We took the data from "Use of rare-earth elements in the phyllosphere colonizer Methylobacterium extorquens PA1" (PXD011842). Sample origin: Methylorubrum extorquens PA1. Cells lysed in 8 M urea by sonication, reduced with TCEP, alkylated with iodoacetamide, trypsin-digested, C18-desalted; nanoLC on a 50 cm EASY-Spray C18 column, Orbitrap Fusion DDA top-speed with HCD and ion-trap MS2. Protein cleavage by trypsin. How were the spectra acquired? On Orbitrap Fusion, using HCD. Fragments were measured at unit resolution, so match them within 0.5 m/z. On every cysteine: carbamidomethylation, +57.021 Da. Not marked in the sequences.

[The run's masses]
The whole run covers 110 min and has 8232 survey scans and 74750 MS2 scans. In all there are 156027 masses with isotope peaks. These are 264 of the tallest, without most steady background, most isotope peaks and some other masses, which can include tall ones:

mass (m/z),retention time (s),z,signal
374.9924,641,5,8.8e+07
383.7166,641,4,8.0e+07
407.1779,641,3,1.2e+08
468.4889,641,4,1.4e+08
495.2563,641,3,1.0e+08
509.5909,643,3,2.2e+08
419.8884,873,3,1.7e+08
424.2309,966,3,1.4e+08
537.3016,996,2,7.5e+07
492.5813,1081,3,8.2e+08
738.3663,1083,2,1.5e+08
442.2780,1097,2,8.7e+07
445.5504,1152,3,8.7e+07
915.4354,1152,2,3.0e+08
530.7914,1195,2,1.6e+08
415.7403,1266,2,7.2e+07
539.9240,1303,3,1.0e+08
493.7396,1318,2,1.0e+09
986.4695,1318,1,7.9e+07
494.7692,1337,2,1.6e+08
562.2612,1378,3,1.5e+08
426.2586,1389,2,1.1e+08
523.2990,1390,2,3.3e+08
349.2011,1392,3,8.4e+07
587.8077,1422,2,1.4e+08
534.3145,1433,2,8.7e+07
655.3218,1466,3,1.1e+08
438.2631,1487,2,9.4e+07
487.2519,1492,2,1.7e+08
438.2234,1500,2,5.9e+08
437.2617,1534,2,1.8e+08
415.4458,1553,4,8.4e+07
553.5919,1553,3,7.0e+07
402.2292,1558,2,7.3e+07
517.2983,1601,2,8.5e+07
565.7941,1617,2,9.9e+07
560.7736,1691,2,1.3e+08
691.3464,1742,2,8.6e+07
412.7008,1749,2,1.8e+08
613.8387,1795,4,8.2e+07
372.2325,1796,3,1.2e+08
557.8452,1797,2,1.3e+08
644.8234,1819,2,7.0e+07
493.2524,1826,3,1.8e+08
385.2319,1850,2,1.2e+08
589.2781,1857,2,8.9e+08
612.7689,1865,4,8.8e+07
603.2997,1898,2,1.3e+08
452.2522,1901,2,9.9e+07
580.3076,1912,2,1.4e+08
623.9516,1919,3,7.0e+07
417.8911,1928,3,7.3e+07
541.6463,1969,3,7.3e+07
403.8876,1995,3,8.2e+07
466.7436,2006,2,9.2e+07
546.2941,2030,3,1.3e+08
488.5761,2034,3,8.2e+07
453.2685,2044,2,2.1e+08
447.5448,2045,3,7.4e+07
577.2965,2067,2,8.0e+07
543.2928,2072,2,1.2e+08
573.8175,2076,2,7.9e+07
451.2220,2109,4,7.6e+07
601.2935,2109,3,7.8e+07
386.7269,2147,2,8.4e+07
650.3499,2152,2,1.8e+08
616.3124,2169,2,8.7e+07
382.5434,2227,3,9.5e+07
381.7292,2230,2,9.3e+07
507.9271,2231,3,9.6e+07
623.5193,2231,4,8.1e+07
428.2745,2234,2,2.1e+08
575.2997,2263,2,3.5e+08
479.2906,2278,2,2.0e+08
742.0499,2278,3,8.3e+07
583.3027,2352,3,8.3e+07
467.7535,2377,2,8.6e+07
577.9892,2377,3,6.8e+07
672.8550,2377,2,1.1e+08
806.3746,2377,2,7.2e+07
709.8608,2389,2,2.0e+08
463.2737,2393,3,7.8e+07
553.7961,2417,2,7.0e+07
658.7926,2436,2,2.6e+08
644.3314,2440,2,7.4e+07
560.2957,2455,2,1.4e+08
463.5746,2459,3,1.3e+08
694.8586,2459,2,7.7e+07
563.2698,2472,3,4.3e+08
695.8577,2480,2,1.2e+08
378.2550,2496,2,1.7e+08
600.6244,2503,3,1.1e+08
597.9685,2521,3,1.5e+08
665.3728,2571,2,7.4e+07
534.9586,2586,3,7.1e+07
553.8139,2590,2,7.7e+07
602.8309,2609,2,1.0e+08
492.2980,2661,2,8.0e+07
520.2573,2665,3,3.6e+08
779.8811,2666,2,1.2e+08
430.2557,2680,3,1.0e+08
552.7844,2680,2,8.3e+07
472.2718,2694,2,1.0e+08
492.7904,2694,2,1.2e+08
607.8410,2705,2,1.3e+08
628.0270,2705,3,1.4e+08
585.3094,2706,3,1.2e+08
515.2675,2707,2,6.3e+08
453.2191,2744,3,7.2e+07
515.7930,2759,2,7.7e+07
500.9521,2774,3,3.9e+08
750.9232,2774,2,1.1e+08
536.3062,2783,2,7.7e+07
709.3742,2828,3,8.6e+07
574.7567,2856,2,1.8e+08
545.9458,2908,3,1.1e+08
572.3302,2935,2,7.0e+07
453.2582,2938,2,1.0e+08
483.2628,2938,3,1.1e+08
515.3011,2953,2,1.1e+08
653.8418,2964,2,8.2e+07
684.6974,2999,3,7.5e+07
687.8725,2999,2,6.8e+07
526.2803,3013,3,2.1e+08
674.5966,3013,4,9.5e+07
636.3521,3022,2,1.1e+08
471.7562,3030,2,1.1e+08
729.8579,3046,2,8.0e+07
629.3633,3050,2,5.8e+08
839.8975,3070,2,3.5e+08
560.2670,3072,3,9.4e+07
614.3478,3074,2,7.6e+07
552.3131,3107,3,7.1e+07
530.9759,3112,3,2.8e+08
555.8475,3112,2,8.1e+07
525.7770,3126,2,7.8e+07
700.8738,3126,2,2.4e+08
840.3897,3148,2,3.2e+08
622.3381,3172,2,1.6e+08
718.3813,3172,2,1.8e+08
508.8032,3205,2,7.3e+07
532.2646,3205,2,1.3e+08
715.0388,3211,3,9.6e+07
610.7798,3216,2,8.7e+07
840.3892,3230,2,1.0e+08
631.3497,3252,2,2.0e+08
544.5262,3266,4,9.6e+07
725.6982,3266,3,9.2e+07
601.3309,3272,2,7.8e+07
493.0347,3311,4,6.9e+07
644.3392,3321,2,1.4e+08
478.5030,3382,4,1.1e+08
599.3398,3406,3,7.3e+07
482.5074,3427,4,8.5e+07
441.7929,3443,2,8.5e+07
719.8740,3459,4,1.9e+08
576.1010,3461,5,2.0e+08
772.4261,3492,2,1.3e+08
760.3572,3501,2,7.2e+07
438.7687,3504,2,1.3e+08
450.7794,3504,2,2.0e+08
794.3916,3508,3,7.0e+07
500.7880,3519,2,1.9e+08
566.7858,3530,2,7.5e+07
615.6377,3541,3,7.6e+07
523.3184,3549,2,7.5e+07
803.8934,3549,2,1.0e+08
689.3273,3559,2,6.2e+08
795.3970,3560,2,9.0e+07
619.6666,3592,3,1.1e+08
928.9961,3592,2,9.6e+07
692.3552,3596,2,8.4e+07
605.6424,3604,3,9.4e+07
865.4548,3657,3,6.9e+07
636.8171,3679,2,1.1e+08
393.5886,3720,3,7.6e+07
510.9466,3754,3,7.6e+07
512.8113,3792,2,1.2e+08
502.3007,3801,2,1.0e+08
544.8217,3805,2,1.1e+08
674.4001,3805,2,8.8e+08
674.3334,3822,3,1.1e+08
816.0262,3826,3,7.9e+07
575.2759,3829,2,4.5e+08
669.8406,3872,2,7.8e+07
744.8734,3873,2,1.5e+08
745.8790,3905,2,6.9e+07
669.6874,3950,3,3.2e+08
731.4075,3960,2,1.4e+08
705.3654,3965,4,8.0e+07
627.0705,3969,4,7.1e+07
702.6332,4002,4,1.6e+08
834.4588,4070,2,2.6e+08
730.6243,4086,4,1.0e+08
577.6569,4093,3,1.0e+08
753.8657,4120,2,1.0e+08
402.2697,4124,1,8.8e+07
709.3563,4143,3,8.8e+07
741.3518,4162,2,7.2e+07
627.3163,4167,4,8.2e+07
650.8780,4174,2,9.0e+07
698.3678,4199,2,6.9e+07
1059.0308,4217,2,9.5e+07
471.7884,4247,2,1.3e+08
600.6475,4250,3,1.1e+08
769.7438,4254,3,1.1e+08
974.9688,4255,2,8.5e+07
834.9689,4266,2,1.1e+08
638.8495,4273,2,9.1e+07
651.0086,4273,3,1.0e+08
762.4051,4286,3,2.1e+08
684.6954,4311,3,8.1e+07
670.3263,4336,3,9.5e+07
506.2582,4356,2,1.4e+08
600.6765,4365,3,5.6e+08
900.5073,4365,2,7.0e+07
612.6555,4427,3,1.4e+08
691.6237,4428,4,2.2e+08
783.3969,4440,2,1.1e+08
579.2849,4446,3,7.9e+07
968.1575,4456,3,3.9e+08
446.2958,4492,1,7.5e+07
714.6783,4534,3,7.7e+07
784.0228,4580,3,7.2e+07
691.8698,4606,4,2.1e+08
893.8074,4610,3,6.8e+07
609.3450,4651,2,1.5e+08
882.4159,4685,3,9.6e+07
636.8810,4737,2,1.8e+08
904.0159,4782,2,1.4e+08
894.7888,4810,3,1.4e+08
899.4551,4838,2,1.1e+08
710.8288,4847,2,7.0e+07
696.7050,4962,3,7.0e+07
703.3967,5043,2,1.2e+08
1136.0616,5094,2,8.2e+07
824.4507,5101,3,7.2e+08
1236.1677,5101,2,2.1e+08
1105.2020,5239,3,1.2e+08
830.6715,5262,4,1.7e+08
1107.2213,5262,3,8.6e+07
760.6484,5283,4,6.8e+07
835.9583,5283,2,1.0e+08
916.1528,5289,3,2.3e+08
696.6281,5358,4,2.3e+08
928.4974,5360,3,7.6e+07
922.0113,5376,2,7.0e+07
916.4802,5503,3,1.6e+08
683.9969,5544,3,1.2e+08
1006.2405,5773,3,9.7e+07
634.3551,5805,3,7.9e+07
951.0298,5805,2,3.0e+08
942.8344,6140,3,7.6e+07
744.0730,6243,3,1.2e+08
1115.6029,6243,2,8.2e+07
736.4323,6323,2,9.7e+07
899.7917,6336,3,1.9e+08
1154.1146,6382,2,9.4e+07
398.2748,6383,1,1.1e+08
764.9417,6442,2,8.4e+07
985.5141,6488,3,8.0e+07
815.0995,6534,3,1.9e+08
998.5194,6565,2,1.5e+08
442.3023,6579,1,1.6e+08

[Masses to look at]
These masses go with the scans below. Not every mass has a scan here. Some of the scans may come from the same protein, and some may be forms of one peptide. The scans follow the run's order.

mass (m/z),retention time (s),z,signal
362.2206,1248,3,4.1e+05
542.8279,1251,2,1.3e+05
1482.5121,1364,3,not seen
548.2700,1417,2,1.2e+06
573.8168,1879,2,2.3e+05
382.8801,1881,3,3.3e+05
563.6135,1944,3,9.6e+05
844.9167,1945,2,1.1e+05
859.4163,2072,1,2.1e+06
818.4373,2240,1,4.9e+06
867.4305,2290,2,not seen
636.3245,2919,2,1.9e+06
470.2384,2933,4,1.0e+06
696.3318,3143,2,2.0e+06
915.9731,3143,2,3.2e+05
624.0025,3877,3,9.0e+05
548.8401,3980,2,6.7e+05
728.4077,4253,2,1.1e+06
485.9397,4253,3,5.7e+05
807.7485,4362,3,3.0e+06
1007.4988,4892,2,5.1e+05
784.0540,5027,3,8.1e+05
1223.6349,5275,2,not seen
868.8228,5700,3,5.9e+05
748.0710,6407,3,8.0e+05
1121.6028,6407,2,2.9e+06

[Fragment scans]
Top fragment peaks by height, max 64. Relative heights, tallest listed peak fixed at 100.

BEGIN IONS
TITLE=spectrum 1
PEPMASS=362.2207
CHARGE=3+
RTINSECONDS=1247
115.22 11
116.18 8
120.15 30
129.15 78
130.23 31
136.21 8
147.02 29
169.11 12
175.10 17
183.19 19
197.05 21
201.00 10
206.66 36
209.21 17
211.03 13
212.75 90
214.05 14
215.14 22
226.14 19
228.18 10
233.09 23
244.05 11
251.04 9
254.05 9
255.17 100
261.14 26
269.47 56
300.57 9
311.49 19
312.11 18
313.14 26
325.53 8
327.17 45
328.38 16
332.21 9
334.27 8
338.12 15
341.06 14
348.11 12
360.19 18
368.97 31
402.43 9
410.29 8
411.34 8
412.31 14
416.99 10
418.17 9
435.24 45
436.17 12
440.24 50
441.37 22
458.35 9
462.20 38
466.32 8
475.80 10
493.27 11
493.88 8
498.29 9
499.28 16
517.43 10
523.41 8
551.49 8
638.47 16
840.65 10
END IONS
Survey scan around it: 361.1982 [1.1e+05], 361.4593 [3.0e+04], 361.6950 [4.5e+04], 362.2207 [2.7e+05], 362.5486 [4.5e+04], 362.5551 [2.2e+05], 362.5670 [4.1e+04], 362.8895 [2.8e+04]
Ions assigned: 129.15 [y1-H2O], 269.47 [b5++], 440.24 [b4], 435.24 [y4], 327.17 [b3], 368.97 [b7++], 147.02 [y1], 261.14 [y2], 412.31 [a4], 436.17 [y4 M+1], 348.11 [y3], 244.05 [y2-NH3], 493.27 [y9++]
Top hit: VARLPISSNK - 99%
Source protein: Putative 3-oxoacyl-[acyl-carrier-protein] synthase (FabF-like) (TK0001_0764, A0A2N9AJ28, Methylorubrum extorquens)

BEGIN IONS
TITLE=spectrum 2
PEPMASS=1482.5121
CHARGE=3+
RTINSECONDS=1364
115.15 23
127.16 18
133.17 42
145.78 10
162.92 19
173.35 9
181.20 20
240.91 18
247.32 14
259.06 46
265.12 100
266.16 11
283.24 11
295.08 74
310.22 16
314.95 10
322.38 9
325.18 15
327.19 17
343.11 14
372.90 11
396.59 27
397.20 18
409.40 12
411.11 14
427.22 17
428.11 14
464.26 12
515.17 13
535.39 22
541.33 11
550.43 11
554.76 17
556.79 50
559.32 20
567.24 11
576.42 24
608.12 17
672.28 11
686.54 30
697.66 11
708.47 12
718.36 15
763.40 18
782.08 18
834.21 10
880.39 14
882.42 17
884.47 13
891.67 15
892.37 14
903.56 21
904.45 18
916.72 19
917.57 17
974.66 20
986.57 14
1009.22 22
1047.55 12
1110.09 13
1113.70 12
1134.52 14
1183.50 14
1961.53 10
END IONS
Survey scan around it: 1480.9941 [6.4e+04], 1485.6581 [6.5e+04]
Ions assigned: nothing assigned
Top hit: unidentified

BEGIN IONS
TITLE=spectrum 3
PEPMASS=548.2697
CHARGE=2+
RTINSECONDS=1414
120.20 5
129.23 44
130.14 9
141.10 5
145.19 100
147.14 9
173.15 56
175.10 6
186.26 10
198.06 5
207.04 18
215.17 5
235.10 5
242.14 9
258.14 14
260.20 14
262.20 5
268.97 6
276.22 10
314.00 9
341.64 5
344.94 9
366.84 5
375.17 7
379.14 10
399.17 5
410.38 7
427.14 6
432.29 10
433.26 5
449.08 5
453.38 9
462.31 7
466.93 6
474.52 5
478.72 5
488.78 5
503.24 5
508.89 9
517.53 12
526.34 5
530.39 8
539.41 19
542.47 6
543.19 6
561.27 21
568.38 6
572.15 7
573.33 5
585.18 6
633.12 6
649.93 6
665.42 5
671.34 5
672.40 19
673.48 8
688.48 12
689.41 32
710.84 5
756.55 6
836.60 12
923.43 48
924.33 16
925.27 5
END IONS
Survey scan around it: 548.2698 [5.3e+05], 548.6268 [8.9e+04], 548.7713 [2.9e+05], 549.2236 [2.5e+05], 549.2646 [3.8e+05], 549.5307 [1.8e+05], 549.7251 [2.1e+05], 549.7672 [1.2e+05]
Ions assigned: 145.19 [a2], 173.15 [b2], 923.43 [y8], 129.23 [y1-H2O], 689.41 [y6], 561.27 [y5], 539.41 [parent-H2O++], 672.40 [y6-NH3], 924.33 [y8 M+1], 260.20 [b3], 258.14 [y2-H2O], 836.60 [y7], 276.22 [y2], 432.29 [y4], 453.38 [y8-H2O++], 147.14 [y1], 242.14 [b3-H2O], 673.48 [y6-NH3 M+1], 462.31 [y8++], 375.17 [y3], 120.20 [imm(F)], 671.34 [y6-H2O]
Top hit: TASFQEGVEK - 99%
Source protein: Small ribosomal subunit protein bS1 (KEC54_04050, A0AAX3WJV2, Methylorubrum extorquens)

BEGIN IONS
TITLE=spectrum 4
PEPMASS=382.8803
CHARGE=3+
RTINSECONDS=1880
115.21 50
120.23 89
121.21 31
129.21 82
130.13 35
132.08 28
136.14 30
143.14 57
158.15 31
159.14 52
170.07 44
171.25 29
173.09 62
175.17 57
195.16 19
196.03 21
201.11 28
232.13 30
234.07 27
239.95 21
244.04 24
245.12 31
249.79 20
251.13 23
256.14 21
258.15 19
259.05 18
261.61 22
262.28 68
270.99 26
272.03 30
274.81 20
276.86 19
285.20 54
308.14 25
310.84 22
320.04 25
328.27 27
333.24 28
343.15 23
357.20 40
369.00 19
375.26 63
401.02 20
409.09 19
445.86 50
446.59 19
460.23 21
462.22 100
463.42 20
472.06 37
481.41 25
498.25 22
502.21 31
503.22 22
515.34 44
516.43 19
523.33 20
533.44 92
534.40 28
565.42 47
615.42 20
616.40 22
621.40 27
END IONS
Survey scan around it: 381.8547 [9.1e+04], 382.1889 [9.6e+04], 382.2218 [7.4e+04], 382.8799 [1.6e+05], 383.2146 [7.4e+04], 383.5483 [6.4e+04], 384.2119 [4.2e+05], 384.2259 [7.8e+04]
Ions assigned: 462.22 [y4], 533.44 [y5], 262.28 [y2], 375.26 [y3], 175.17 [y1], 159.14 [imm(W)], 515.34 [b4], 158.15 [b2++ or y1-NH3], 534.40 [y5 M+1], 498.25 [b4-NH3], 463.42 [y4 M+1], 516.43 [b4 M+1]
Top hit: WKEAVASLSR - 99%
Source protein: Small ribosomal subunit protein bS1 (KEC54_04050, A0AAX3WJV2, Methylorubrum extorquens)

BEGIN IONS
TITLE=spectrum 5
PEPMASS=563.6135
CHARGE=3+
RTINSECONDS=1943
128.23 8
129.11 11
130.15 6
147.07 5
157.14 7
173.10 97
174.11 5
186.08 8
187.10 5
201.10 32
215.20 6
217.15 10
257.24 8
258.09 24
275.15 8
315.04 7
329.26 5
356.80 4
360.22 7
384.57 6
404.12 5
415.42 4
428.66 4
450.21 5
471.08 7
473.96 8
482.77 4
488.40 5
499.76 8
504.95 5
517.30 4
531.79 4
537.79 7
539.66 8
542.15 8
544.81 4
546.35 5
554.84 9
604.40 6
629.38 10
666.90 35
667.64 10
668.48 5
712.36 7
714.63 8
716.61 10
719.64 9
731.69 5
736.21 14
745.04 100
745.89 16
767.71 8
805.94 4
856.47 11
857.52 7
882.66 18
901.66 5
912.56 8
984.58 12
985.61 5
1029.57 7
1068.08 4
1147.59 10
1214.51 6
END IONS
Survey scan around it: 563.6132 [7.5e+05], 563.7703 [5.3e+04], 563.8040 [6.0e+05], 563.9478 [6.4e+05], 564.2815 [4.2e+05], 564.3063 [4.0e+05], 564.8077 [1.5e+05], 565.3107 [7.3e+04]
Ions assigned: 745.04 [y13++], 173.10 [a2], 666.90 [y11++], 201.10 [b2], 258.09 [b3], 736.21 [y13-H2O++ or y13-NH3++], 984.58 [y8], 129.11 [y1-H2O], 856.47 [y7], 716.61 [y12++], 1147.59 [y9], 629.38 [y10-H2O++], 719.64 [y6], 275.15 [y2], 257.24 [y2-H2O], 542.15 [b6], 857.52 [y7 M+1], 360.22 [y6++], 604.40 [y5], 147.07 [y1], 985.61 [y8 M+1], 404.12 [y3], 428.66 [y7++]
Top hit: SIGVGQYQHDVTEQK - 99%
Source protein: Small ribosomal subunit protein bS1 (KEC54_04050, A0AAX3WJV2, Methylorubrum extorquens)

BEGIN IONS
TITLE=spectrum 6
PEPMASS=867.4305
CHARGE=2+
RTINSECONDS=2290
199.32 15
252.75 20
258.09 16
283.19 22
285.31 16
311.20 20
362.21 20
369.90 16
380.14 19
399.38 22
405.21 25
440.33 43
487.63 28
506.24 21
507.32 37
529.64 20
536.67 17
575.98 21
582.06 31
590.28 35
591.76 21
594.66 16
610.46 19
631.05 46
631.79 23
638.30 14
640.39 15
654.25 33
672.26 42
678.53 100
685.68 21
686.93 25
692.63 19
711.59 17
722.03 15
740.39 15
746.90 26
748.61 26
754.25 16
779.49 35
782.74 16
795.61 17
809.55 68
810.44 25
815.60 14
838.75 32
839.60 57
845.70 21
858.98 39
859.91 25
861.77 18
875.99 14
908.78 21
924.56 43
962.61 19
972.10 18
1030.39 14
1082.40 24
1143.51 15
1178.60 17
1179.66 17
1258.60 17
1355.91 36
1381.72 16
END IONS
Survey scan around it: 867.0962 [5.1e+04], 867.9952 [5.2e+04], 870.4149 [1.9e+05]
Ions assigned: nothing assigned
Top hit: none found

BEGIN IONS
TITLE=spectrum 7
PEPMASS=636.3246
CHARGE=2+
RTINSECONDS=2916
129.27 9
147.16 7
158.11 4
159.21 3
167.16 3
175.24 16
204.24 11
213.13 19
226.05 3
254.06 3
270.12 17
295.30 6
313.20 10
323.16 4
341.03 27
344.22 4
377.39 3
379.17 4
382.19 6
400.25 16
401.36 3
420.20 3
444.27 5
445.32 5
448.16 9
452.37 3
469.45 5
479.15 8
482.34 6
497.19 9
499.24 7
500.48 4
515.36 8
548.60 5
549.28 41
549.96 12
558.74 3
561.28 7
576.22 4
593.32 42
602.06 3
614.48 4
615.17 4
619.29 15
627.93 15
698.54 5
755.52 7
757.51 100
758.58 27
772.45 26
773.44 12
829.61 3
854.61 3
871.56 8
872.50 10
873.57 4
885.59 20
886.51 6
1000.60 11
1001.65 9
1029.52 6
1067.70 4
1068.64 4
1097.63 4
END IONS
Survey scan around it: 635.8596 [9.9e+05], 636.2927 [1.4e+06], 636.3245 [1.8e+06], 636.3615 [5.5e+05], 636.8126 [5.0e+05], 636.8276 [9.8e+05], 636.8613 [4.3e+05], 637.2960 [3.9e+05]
Ions assigned: 757.51 [y7], 549.28 [y11++], 758.58 [y7 M+1], 885.59 [y9], 175.24 [y1 or b2], 1000.60 [y10], 497.19 [b6-H2O], 448.16 [y4], 515.36 [b6], 561.28 [y5], 147.16 [a2], 886.51 [y9 M+1], 444.27 [b5], 377.39 [y3]
Top hit: SSPDGAPVIAAMR - 99%
Source protein: Putative 3-oxoacyl-[acyl-carrier-protein] synthase (FabF-like) (TK0001_0764, A0A2N9AJ28, Methylorubrum extorquens)

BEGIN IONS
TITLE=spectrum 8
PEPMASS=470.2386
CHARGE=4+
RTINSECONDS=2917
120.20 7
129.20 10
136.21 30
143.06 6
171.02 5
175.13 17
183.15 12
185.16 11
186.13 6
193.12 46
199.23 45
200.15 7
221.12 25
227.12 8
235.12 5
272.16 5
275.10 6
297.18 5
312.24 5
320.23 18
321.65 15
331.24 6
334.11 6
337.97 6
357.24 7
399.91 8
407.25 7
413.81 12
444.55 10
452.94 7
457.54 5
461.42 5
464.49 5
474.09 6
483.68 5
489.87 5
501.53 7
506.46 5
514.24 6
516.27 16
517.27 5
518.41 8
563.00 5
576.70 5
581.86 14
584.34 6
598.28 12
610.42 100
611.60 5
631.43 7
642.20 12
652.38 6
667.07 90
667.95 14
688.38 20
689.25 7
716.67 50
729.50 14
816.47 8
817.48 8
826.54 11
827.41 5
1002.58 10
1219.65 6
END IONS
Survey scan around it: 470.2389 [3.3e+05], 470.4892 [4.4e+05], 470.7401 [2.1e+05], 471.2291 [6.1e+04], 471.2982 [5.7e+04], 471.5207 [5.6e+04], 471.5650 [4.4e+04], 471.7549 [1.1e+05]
Ions assigned: 610.42 [y11++], 667.07 [y12++], 716.67 [y13++ or b7], 199.23 [a2], 136.21 [imm(Y)], 688.38 [y6], 175.13 [y1], 516.27 [y4], 581.86 [y10++], 826.54 [y15++], 1002.58 [y9], 518.41 [a5], 227.12 [b2], 816.47 [y7], 689.25 [y6 M+1], 631.43 [y5], 120.20 [imm(F)], 1219.65 [y11], 517.27 [y4 M+1], 312.24 [y2]
Top hit: ILGYVLGCGEKGDGFHR - 99%
Source protein: Putative 3-oxoacyl-[acyl-carrier-protein] synthase (FabF-like) (TK0001_0764, A0A2N9AJ28, Methylorubrum extorquens)

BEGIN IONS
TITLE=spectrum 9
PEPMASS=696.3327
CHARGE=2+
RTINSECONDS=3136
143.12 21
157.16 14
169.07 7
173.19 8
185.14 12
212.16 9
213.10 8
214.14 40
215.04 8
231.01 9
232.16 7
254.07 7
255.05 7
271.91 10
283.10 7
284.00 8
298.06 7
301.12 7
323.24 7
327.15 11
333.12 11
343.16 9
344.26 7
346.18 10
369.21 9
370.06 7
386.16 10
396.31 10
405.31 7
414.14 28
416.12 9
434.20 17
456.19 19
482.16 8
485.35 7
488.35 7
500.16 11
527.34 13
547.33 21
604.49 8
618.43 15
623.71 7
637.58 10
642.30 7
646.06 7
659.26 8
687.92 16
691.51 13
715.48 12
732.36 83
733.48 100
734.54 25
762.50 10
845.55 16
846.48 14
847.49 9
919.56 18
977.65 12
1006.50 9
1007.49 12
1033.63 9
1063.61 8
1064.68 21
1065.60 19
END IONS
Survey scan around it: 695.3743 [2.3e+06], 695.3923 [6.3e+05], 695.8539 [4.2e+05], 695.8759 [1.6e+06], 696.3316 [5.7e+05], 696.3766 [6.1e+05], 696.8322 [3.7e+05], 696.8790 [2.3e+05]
Ions assigned: 733.48 [y7], 214.14 [y2-H2O], 734.54 [y7 M+1], 547.33 [y5], 456.19 [b5-NH3], 919.56 [y8], 434.20 [y4], 845.55 [b8], 618.43 [y6], 157.16 [y1-H2O], 715.48 [y7-H2O], 333.12 [y3], 212.16 [b3-H2O], 1033.63 [y9], 659.26 [b6], 642.30 [b6-NH3]
Top hit: GATENWDALTTGR - 99%
Source protein: Putative 3-oxoacyl-[acyl-carrier-protein] synthase (FabF-like) (TK0001_0764, A0A2N9AJ28, Methylorubrum extorquens)

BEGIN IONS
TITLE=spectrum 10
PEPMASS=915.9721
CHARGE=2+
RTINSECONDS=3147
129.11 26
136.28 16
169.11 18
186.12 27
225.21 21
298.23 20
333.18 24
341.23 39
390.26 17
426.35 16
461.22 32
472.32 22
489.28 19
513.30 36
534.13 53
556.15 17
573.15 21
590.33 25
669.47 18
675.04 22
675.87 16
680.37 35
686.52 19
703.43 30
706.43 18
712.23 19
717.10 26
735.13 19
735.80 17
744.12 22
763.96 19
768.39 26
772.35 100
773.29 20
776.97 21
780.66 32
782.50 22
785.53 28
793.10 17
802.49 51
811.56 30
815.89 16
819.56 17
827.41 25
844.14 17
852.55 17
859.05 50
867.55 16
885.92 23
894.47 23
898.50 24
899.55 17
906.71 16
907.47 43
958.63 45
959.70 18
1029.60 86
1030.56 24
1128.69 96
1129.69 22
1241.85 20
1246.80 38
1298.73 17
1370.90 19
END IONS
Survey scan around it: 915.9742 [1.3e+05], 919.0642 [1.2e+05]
Ions assigned: 772.35 [y7], 1128.69 [y11], 1029.60 [y10], 802.49 [b8], 859.05 [y17++], 958.63 [y9], 461.22 [b5], 703.43 [b7], 785.53 [b8-NH3], 186.12 [b2], 590.33 [b6], 1030.56 [y10 M+1], 333.18 [b3], 472.32 [y4-NH3], 1129.69 [y11 M+1], 773.29 [y7 M+1], 1241.85 [y12], 1370.90 [y13], 489.28 [y4], 959.70 [y9 M+1], 169.11 [b2-NH3], 390.26 [b4]
Top hit: NAFGAEIVASVPADEKGR - 99%
Source protein: Glyoxalase (BK022_10035, A0A1S1P643, Methylorubrum extorquens)

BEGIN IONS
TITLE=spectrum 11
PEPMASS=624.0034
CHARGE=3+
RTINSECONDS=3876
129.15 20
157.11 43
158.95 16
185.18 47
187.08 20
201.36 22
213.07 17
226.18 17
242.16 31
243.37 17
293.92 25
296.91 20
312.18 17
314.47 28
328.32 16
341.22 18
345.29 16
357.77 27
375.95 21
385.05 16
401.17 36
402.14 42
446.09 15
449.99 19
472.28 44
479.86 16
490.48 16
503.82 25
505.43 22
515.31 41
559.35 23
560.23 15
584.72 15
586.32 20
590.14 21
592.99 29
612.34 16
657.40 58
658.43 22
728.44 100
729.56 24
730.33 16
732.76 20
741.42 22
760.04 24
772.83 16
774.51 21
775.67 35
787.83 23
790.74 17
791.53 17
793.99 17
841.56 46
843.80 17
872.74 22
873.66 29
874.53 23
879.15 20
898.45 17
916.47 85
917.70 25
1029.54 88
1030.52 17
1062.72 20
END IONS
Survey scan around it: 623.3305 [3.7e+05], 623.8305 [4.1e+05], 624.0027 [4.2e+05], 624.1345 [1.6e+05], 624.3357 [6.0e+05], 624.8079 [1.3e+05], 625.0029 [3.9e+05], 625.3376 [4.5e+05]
Ions assigned: 728.44 [y7], 1029.54 [b9], 916.47 [b8], 657.40 [y6], 841.56 [y8], 472.28 [y4], 515.31 [b9++], 242.16 [y2-H2O], 592.99 [y11++], 293.92 [y5++], 729.56 [y7 M+1], 129.15 [y1-H2O], 586.32 [y5], 898.45 [b8-H2O], 1030.52 [b9 M+1]
Top hit: ETDRLATEILAANPDLK - 99%
Source protein: Small ribosomal subunit protein bS1 (KEC54_04050, A0AAX3WJV2, Methylorubrum extorquens)

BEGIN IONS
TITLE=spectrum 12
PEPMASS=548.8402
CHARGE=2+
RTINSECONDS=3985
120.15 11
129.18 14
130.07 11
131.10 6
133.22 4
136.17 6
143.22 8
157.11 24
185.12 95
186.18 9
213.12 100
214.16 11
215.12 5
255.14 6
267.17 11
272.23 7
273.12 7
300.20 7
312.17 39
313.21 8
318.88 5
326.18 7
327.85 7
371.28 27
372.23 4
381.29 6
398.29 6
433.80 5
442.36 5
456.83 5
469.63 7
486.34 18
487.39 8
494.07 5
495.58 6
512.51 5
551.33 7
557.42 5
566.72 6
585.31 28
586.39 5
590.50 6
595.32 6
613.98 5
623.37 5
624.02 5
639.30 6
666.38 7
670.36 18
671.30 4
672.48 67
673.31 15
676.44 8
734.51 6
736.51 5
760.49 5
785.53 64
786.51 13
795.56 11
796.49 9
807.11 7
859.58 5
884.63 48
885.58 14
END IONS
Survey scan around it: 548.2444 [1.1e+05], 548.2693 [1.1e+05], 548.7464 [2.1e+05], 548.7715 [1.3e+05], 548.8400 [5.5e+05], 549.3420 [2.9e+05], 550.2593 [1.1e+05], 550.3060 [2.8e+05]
Ions assigned: 213.12 [b2], 185.12 [a2], 672.48 [y6], 785.53 [y7], 884.63 [y8], 312.17 [b3], 585.31 [y5], 371.28 [y3], 157.11 [y1-H2O], 486.34 [y4], 673.31 [y6 M+1], 885.58 [y8 M+1], 786.51 [y7 M+1], 487.39 [y4 M+1], 272.23 [y2], 255.14 [y2-NH3], 512.51 [b5], 586.39 [y5 M+1], 372.23 [y3 M+1]
Top hit: VLVLSVDVPR - 99%
Source protein: Small ribosomal subunit protein bS1 (KEC54_04050, A0AAX3WJV2, Methylorubrum extorquens)

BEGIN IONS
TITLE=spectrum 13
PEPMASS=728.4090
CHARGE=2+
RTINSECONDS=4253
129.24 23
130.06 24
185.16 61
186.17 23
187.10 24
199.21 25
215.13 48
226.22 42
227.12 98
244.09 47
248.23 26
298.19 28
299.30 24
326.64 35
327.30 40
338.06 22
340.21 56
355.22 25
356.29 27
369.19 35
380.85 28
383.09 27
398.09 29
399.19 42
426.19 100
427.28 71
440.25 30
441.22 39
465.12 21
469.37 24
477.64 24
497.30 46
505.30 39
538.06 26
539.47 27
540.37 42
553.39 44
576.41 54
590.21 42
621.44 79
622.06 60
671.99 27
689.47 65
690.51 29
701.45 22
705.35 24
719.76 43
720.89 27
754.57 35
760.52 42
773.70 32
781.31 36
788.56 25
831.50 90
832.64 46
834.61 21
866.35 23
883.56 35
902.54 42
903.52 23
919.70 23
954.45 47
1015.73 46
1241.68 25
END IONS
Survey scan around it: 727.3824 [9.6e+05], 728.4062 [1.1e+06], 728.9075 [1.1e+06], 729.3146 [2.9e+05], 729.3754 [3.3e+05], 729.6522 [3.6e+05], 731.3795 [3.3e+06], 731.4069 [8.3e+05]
Ions assigned: 831.50 [y9], 621.44 [y13++], 689.47 [y7], 576.41 [y6], 215.13 [b2], 832.64 [y9 M+1], 1015.73 [y11], 719.76 [parent-H2O++], 902.54 [y10], 760.52 [y8], 505.30 [y5], 441.22 [b4], 690.51 [y7 M+1], 380.85 [y8++], 671.99 [y14++], 248.23 [y2], 1241.68 [y13], 187.10 [a2], 130.06 [y1-NH3], 129.24 [y1-H2O], 903.52 [y10 M+1]
Top hit: LTPELAAAIAAADTK - 99%
Source protein: Small ribosomal subunit protein bS1 (KEC54_04050, A0AAX3WJV2, Methylorubrum extorquens)

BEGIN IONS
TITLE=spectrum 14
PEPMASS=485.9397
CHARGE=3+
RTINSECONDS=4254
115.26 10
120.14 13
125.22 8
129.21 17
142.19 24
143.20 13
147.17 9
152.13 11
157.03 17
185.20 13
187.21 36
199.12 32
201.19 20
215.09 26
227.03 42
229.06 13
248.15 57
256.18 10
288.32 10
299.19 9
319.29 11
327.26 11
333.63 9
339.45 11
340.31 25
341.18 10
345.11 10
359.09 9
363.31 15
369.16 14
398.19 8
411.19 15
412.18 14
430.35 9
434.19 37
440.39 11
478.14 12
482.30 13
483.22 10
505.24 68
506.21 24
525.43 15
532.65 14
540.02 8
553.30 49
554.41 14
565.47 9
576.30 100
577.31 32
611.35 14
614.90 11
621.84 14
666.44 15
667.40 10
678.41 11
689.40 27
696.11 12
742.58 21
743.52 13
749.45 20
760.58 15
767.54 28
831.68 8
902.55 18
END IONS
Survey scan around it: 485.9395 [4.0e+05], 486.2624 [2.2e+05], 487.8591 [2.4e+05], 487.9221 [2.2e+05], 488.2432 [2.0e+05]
The same neutral mass as scan 13, at another charge and at about the same time. The peaks in common include that scan's b2, y2, y5, y6, y7 and y10.
Ions assigned: 576.30 [y6], 505.24 [y5], 248.15 [y2], 434.19 [y4], 187.21 [a2], 577.31 [y6 M+1], 689.40 [y7], 215.09 [b2], 506.21 [y5 M+1], 749.45 [b8-H2O], 902.55 [y10], 363.31 [y3], 678.41 [b7-H2O], 345.11 [y7++ or y3-H2O], 147.17 [y1]
Top hit: LTPELAAAIAAADTK - 99%
Source protein: Small ribosomal subunit protein bS1 (KEC54_04050, A0AAX3WJV2, Methylorubrum extorquens)

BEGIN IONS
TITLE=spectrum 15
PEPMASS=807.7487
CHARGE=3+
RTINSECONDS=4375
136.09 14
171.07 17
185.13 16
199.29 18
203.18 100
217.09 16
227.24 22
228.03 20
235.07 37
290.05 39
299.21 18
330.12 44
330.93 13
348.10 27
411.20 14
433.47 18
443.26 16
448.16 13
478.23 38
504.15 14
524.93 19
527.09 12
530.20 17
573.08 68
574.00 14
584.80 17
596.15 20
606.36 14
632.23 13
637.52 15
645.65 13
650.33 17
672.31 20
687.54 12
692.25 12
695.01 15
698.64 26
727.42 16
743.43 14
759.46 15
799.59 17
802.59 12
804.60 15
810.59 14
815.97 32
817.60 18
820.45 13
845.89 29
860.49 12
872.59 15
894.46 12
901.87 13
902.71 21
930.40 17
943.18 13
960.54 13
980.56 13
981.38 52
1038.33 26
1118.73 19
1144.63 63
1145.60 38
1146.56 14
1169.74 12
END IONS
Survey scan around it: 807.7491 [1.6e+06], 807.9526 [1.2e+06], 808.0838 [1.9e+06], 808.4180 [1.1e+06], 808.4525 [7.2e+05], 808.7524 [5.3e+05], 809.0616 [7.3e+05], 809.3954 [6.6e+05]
Ions assigned: 573.08 [y11++], 1144.63 [y11], 981.38 [y19++], 330.12 [b3-H2O], 1145.60 [y11 M+1], 478.23 [y4], 235.07 [b2], 845.89 [y16++], 348.10 [b3], 530.20 [b5-H2O], 217.09 [b2-H2O or y2-NH3], 727.42 [b14-H2O++], 443.26 [b4-H2O], 411.20 [y8++], 606.36 [y5], 820.45 [b16-H2O++], 901.87 [y17++], 692.25 [y20+++], 687.54 [y13++]
Top hit: FSLLSALSTQNDPPEGASKPFSK - 90%
Source protein: Putative 3-oxoacyl-[acyl-carrier-protein] synthase (FabF-like) (TK0001_0764, A0A2N9AJ28, Methylorubrum extorquens)

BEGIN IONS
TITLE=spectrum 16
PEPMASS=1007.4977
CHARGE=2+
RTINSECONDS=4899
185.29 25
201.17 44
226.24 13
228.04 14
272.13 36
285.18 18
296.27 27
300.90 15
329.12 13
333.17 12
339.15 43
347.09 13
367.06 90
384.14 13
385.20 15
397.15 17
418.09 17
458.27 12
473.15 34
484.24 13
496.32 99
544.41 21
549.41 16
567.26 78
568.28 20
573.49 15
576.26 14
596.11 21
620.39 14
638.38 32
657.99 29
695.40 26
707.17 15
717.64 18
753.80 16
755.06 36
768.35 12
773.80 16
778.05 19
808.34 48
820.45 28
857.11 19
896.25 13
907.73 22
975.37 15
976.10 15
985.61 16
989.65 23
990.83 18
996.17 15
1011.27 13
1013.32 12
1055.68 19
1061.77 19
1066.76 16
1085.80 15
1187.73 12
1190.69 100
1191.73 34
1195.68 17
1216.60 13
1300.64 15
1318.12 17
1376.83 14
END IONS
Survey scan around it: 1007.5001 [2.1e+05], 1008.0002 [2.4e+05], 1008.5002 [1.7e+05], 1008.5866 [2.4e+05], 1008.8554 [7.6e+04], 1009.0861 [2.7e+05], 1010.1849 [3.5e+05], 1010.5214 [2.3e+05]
Ions assigned: 1190.69 [y11], 496.32 [b5], 367.06 [b4], 567.26 [b6], 808.34 [y7], 1191.73 [y11 M+1], 473.15 [y4], 638.38 [b7], 296.27 [b3], 695.40 [b8], 544.41 [y5], 596.11 [y11++], 568.28 [b6 M+1], 285.18 [y2-H2O], 549.41 [b6-H2O], 620.39 [b7-H2O], 1376.83 [y13]
Top hit: (-17.03)-QALAEAAGEPDAVTYAGLQR - 99%
Source protein: Putative 3-oxoacyl-[acyl-carrier-protein] synthase (FabF-like) (TK0001_0764, A0A2N9AJ28, Methylorubrum extorquens)

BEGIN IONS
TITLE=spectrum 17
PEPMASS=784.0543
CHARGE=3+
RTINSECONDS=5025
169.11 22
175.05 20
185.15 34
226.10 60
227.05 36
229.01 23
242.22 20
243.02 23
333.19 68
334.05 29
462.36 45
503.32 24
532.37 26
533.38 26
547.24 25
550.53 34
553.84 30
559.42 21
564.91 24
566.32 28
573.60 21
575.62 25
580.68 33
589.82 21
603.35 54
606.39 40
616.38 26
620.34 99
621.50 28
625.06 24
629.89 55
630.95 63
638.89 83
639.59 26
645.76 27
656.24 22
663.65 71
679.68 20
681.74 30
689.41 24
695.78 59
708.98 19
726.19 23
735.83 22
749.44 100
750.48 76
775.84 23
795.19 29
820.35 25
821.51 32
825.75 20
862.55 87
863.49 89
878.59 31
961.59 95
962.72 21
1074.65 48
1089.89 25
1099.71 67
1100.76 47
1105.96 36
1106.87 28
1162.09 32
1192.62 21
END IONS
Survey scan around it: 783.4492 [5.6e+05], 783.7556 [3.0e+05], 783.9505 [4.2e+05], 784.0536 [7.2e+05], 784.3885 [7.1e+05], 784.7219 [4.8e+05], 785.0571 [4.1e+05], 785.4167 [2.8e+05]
Ions assigned: 749.44 [y7], 620.34 [y6], 961.59 [y9], 862.55 [y8], 638.89 [b13++], 333.19 [y3], 695.78 [b14++], 629.89 [b13-H2O++], 603.35 [b12++], 1074.65 [y10], 462.36 [y4], 621.50 [y6 M+1], 533.38 [y5], 532.37 [b10++], 820.35 [b7], 689.41 [b6], 573.60 [y11++], 962.72 [y9 M+1], 175.05 [y1]
Top hit: NRDGFVMGEGAAALVLESAESAR - 99%
Source protein: Putative 3-oxoacyl-[acyl-carrier-protein] synthase (FabF-like) (TK0001_0764, A0A2N9AJ28, Methylorubrum extorquens)

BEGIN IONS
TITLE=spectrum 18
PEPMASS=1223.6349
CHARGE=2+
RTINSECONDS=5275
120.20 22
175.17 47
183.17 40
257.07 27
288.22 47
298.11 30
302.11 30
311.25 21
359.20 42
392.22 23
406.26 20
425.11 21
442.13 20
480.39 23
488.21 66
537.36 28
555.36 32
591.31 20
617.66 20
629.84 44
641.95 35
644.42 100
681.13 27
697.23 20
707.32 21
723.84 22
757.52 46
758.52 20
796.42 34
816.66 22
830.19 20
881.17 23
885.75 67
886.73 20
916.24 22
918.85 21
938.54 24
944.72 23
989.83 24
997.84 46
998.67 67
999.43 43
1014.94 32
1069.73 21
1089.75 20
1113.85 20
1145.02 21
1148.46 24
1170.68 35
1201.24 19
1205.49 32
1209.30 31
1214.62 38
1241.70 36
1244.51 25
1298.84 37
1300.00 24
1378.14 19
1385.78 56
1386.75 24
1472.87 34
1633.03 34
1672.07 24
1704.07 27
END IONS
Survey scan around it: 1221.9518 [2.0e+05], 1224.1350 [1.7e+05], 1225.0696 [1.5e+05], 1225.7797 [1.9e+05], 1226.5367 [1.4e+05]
Ions assigned: 644.42 [y6], 998.67 [y9], 885.75 [y8], 488.21 [y4], 1385.78 [y14], 175.17 [y1], 288.22 [y2], 757.52 [y7], 359.20 [y3], 1214.62 [parent-H2O++], 1298.84 [y13], 1241.70 [y12], 1170.68 [y11], 1633.03 [y16], 796.42 [b9-H2O], 1472.87 [y15], 1205.49 [b13], 555.36 [b6], 537.36 [b6-H2O], 1704.07 [y17], 1386.75 [y14 M+1], 1148.46 [b12], 1300.00 [y13 M+1], 1069.73 [y10], 758.52 [y7 M+1], 442.13 [b5], 886.73 [y8 M+1]
Top hit: GSPISLSTACSSGATAIQLGVEAIR - 99%
Source protein: Putative 3-oxoacyl-[acyl-carrier-protein] synthase (FabF-like) (TK0001_0764, A0A2N9AJ28, Methylorubrum extorquens)

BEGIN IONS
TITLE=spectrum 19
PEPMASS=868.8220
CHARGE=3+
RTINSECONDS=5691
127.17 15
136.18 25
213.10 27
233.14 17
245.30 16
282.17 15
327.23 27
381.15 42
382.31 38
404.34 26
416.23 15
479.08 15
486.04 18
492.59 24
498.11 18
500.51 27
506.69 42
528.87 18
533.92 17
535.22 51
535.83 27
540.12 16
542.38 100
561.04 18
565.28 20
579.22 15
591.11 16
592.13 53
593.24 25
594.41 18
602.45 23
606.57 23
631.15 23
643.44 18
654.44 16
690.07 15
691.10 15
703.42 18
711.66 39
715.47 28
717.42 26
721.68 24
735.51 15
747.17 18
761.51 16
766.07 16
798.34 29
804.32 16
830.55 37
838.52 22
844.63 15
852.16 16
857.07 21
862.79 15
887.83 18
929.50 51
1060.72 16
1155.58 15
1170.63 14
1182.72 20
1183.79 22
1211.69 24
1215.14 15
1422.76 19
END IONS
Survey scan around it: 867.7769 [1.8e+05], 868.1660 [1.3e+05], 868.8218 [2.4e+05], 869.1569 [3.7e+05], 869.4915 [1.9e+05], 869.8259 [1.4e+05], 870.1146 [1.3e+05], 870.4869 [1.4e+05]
Ions assigned: 542.38 [b10++], 592.13 [b11++], 929.50 [y9], 506.69 [b9++], 711.66 [y14++], 830.55 [y8], 327.23 [b3], 404.34 [y4], 717.42 [y7], 136.18 [imm(Y)], 602.45 [y6], 838.52 [b16++], 1182.72 [b11], 1422.76 [y14], 654.44 [y13-H2O++], 761.51 [y15++], 735.51 [b7]
Top hit: GRIPPTINYAVPDPALVLDVVGTAR - 90%
Source protein: Putative 3-oxoacyl-[acyl-carrier-protein] synthase (FabF-like) (TK0001_0764, A0A2N9AJ28, Methylorubrum extorquens)

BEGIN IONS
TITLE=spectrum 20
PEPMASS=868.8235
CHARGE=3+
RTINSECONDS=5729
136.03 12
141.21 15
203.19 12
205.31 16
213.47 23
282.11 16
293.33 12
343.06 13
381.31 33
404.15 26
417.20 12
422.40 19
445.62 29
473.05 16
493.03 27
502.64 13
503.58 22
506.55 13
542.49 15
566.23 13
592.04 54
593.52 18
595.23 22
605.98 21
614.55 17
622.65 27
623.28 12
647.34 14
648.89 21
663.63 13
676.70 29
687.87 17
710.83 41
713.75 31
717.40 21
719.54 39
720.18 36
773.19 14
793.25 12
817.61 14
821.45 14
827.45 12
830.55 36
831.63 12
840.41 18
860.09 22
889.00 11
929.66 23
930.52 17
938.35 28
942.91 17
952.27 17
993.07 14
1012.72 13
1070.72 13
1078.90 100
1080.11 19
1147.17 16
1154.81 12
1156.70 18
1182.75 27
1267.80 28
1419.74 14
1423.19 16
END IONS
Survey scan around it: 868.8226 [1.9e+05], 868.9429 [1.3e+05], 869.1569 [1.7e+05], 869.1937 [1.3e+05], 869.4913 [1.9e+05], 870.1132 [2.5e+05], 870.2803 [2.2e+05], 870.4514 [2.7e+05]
The same precursor as scan 19. Recurring here: that scan's b10++, b11, b11++, y4, y7, y8 and y9.
Ions assigned: 592.04 [b11++], 830.55 [y8], 1182.75 [b11], 404.15 [y4], 929.66 [y9], 503.58 [y5 or b5-H2O], 717.40 [y7], 605.98 [y12++], 930.52 [y9 M+1], 542.49 [b10++], 773.19 [b15-H2O++], 663.63 [y13++], 1012.72 [b9], 136.03 [imm(Y)], 831.63 [y8 M+1]
Top hit: GRIPPTINYAVPDPALVLDVVGTAR - 90%
Source protein: Putative 3-oxoacyl-[acyl-carrier-protein] synthase (FabF-like) (TK0001_0764, A0A2N9AJ28, Methylorubrum extorquens)

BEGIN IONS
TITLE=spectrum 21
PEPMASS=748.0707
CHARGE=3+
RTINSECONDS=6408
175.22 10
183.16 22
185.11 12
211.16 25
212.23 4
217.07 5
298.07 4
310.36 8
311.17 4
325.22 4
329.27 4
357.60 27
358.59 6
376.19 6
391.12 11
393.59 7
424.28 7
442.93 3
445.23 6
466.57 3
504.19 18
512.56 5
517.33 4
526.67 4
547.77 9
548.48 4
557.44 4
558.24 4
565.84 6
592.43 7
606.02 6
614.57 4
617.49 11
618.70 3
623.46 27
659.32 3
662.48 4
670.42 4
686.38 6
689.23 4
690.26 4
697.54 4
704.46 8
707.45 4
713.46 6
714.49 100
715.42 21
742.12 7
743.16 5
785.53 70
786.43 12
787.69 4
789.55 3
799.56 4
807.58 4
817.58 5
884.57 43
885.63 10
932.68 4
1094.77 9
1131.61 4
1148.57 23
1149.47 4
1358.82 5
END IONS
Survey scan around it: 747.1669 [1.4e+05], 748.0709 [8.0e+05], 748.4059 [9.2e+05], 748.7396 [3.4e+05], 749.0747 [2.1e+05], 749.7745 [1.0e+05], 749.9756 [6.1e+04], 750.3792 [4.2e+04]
Ions assigned: 714.49 [y6], 785.53 [y7], 884.57 [y8], 623.46 [b12++], 1148.57 [b11], 715.42 [y6 M+1], 504.19 [y4], 786.43 [y7 M+1], 185.11 [b2], 617.49 [y5], 391.12 [y3], 885.63 [y8 M+1], 175.22 [y1], 1094.77 [y10], 547.77 [y10++], 704.46 [b7], 424.28 [b5-H2O], 565.84 [b11-H2O++], 686.38 [b7-H2O], 713.46 [y13++], 817.58 [b8], 1358.82 [b13], 557.44 [b6], 1149.47 [b11 M+1], 799.56 [b8-H2O], 932.68 [b9], 325.22 [b4-H2O], 517.33 [b10++], 697.54 [y6-NH3], 789.55 [a8], 442.93 [y8++]
Top hit: IAGTVDFLDTDPLVAPLLSER - 99%
Source protein: Putative 3-oxoacyl-[acyl-carrier-protein] synthase (FabF-like) (TK0001_0764, A0A2N9AJ28, Methylorubrum extorquens)

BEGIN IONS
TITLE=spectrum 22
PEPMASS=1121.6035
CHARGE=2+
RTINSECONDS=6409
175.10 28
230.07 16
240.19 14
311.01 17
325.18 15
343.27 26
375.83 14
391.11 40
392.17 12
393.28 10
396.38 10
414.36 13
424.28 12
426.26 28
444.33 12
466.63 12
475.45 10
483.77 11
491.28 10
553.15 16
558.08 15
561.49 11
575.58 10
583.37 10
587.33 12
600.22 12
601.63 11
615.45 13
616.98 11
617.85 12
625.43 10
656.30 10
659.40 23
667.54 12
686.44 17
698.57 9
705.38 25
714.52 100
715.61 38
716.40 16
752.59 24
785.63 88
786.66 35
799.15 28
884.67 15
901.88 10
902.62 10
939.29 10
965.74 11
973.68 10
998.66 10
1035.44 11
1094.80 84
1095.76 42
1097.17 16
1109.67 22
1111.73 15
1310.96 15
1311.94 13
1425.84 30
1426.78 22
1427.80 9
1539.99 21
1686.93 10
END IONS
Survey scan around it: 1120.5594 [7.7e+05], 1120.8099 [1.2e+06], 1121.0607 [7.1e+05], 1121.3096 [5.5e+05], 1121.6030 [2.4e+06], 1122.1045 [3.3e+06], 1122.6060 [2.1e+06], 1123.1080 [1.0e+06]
Same neutral mass as scan 21, at another charge and at about the same time. The peaks in common include that scan's y1, y3, y6, y7, y8 and y10.
Ions assigned: 714.52 [y6], 785.63 [y7], 1094.80 [y10], 1095.76 [y10 M+1], 391.11 [y3], 715.61 [y6 M+1], 786.66 [y7 M+1], 1425.84 [y13], 175.10 [y1], 343.27 [b4], 1426.78 [y13 M+1], 686.44 [b7-H2O], 884.67 [y8], 1310.96 [y12], 325.18 [b4-H2O], 414.36 [a5], 1311.94 [y12 M+1], 424.28 [b5-H2O], 392.17 [y3 M+1], 656.30 [y12++]
Top hit: IAGTVDFLDTDPLVAPLLSER - 99%
Source protein: Putative 3-oxoacyl-[acyl-carrier-protein] synthase (FabF-like) (TK0001_0764, A0A2N9AJ28, Methylorubrum extorquens)

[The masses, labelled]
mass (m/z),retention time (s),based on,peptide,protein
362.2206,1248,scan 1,VARLPISSNK,Putative 3-oxoacyl-[acyl-carrier-protein] synthase (FabF-like) (A0A2N9AJ28)
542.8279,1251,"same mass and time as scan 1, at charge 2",VARLPISSNK,Putative 3-oxoacyl-[acyl-carrier-protein] synthase (FabF-like) (A0A2N9AJ28)
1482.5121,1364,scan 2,unlabelled,-
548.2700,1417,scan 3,TASFQEGVEK,Small ribosomal subunit protein bS1 (A0AAX3WJV2)
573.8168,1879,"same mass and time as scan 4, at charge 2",WKEAVASLSR,Small ribosomal subunit protein bS1 (A0AAX3WJV2)
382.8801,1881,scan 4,WKEAVASLSR,Small ribosomal subunit protein bS1 (A0AAX3WJV2)
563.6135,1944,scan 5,SIGVGQYQHDVTEQK,Small ribosomal subunit protein bS1 (A0AAX3WJV2)
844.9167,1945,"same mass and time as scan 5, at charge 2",SIGVGQYQHDVTEQK,Small ribosomal subunit protein bS1 (A0AAX3WJV2)
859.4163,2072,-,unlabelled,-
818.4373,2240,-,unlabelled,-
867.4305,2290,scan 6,unlabelled,-
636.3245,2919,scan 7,SSPDGAPVIAAMR,Putative 3-oxoacyl-[acyl-carrier-protein] synthase (FabF-like) (A0A2N9AJ28)
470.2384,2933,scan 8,ILGYVLGCGEKGDGFHR,Putative 3-oxoacyl-[acyl-carrier-protein] synthase (FabF-like) (A0A2N9AJ28)
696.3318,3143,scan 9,GATENWDALTTGR,Putative 3-oxoacyl-[acyl-carrier-protein] synthase (FabF-like) (A0A2N9AJ28)
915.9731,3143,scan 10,NAFGAEIVASVPADEKGR,Glyoxalase (A0A1S1P643)
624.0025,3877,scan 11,ETDRLATEILAANPDLK,Small ribosomal subunit protein bS1 (A0AAX3WJV2)
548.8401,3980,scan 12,VLVLSVDVPR,Small ribosomal subunit protein bS1 (A0AAX3WJV2)
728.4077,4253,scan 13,LTPELAAAIAAADTK,Small ribosomal subunit protein bS1 (A0AAX3WJV2)
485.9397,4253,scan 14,LTPELAAAIAAADTK,Small ribosomal subunit protein bS1 (A0AAX3WJV2)
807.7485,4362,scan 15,FSLLSALSTQNDPPEGASKPFSK,Putative 3-oxoacyl-[acyl-carrier-protein] synthase (FabF-like) (A0A2N9AJ28)
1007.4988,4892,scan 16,(-17.03)-QALAEAAGEPDAVTYAGLQR,Putative 3-oxoacyl-[acyl-carrier-protein] synthase (FabF-like) (A0A2N9AJ28)
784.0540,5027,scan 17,NRDGFVMGEGAAALVLESAESAR,Putative 3-oxoacyl-[acyl-carrier-protein] synthase (FabF-like) (A0A2N9AJ28)
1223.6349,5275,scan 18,GSPISLSTACSSGATAIQLGVEAIR,Putative 3-oxoacyl-[acyl-carrier-protein] synthase (FabF-like) (A0A2N9AJ28)
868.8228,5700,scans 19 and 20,GRIPPTINYAVPDPALVLDVVGTAR,Putative 3-oxoacyl-[acyl-carrier-protein] synthase (FabF-like) (A0A2N9AJ28)
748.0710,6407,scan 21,IAGTVDFLDTDPLVAPLLSER,Putative 3-oxoacyl-[acyl-carrier-protein] synthase (FabF-like) (A0A2N9AJ28)
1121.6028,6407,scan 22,IAGTVDFLDTDPLVAPLLSER,Putative 3-oxoacyl-[acyl-carrier-protein] synthase (FabF-like) (A0A2N9AJ28)

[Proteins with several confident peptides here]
- Scans 1, 7, 8, 9, 15, 16, 17, 18, 19, 20, 21 and 22: 10 peptides of Putative 3-oxoacyl-[acyl-carrier-protein] synthase (FabF-like) (TK0001_0764, A0A2N9AJ28, Methylorubrum extorquens). These scans cover residues 32-44, 62-82, 120-139, 170-194, 218-263, 269-285, 288-300, 342-351 and 376-400 of its 428 residues.
- Scans 3, 4, 5, 11, 12, 13 and 14: 6 peptides of Small ribosomal subunit protein bS1 (KEC54_04050, A0AAX3WJV2, Methylorubrum extorquens). These scans cover residues 81-95, 364-373, 393-409, 464-478, 635-644 and 703-712 of its 770 residues.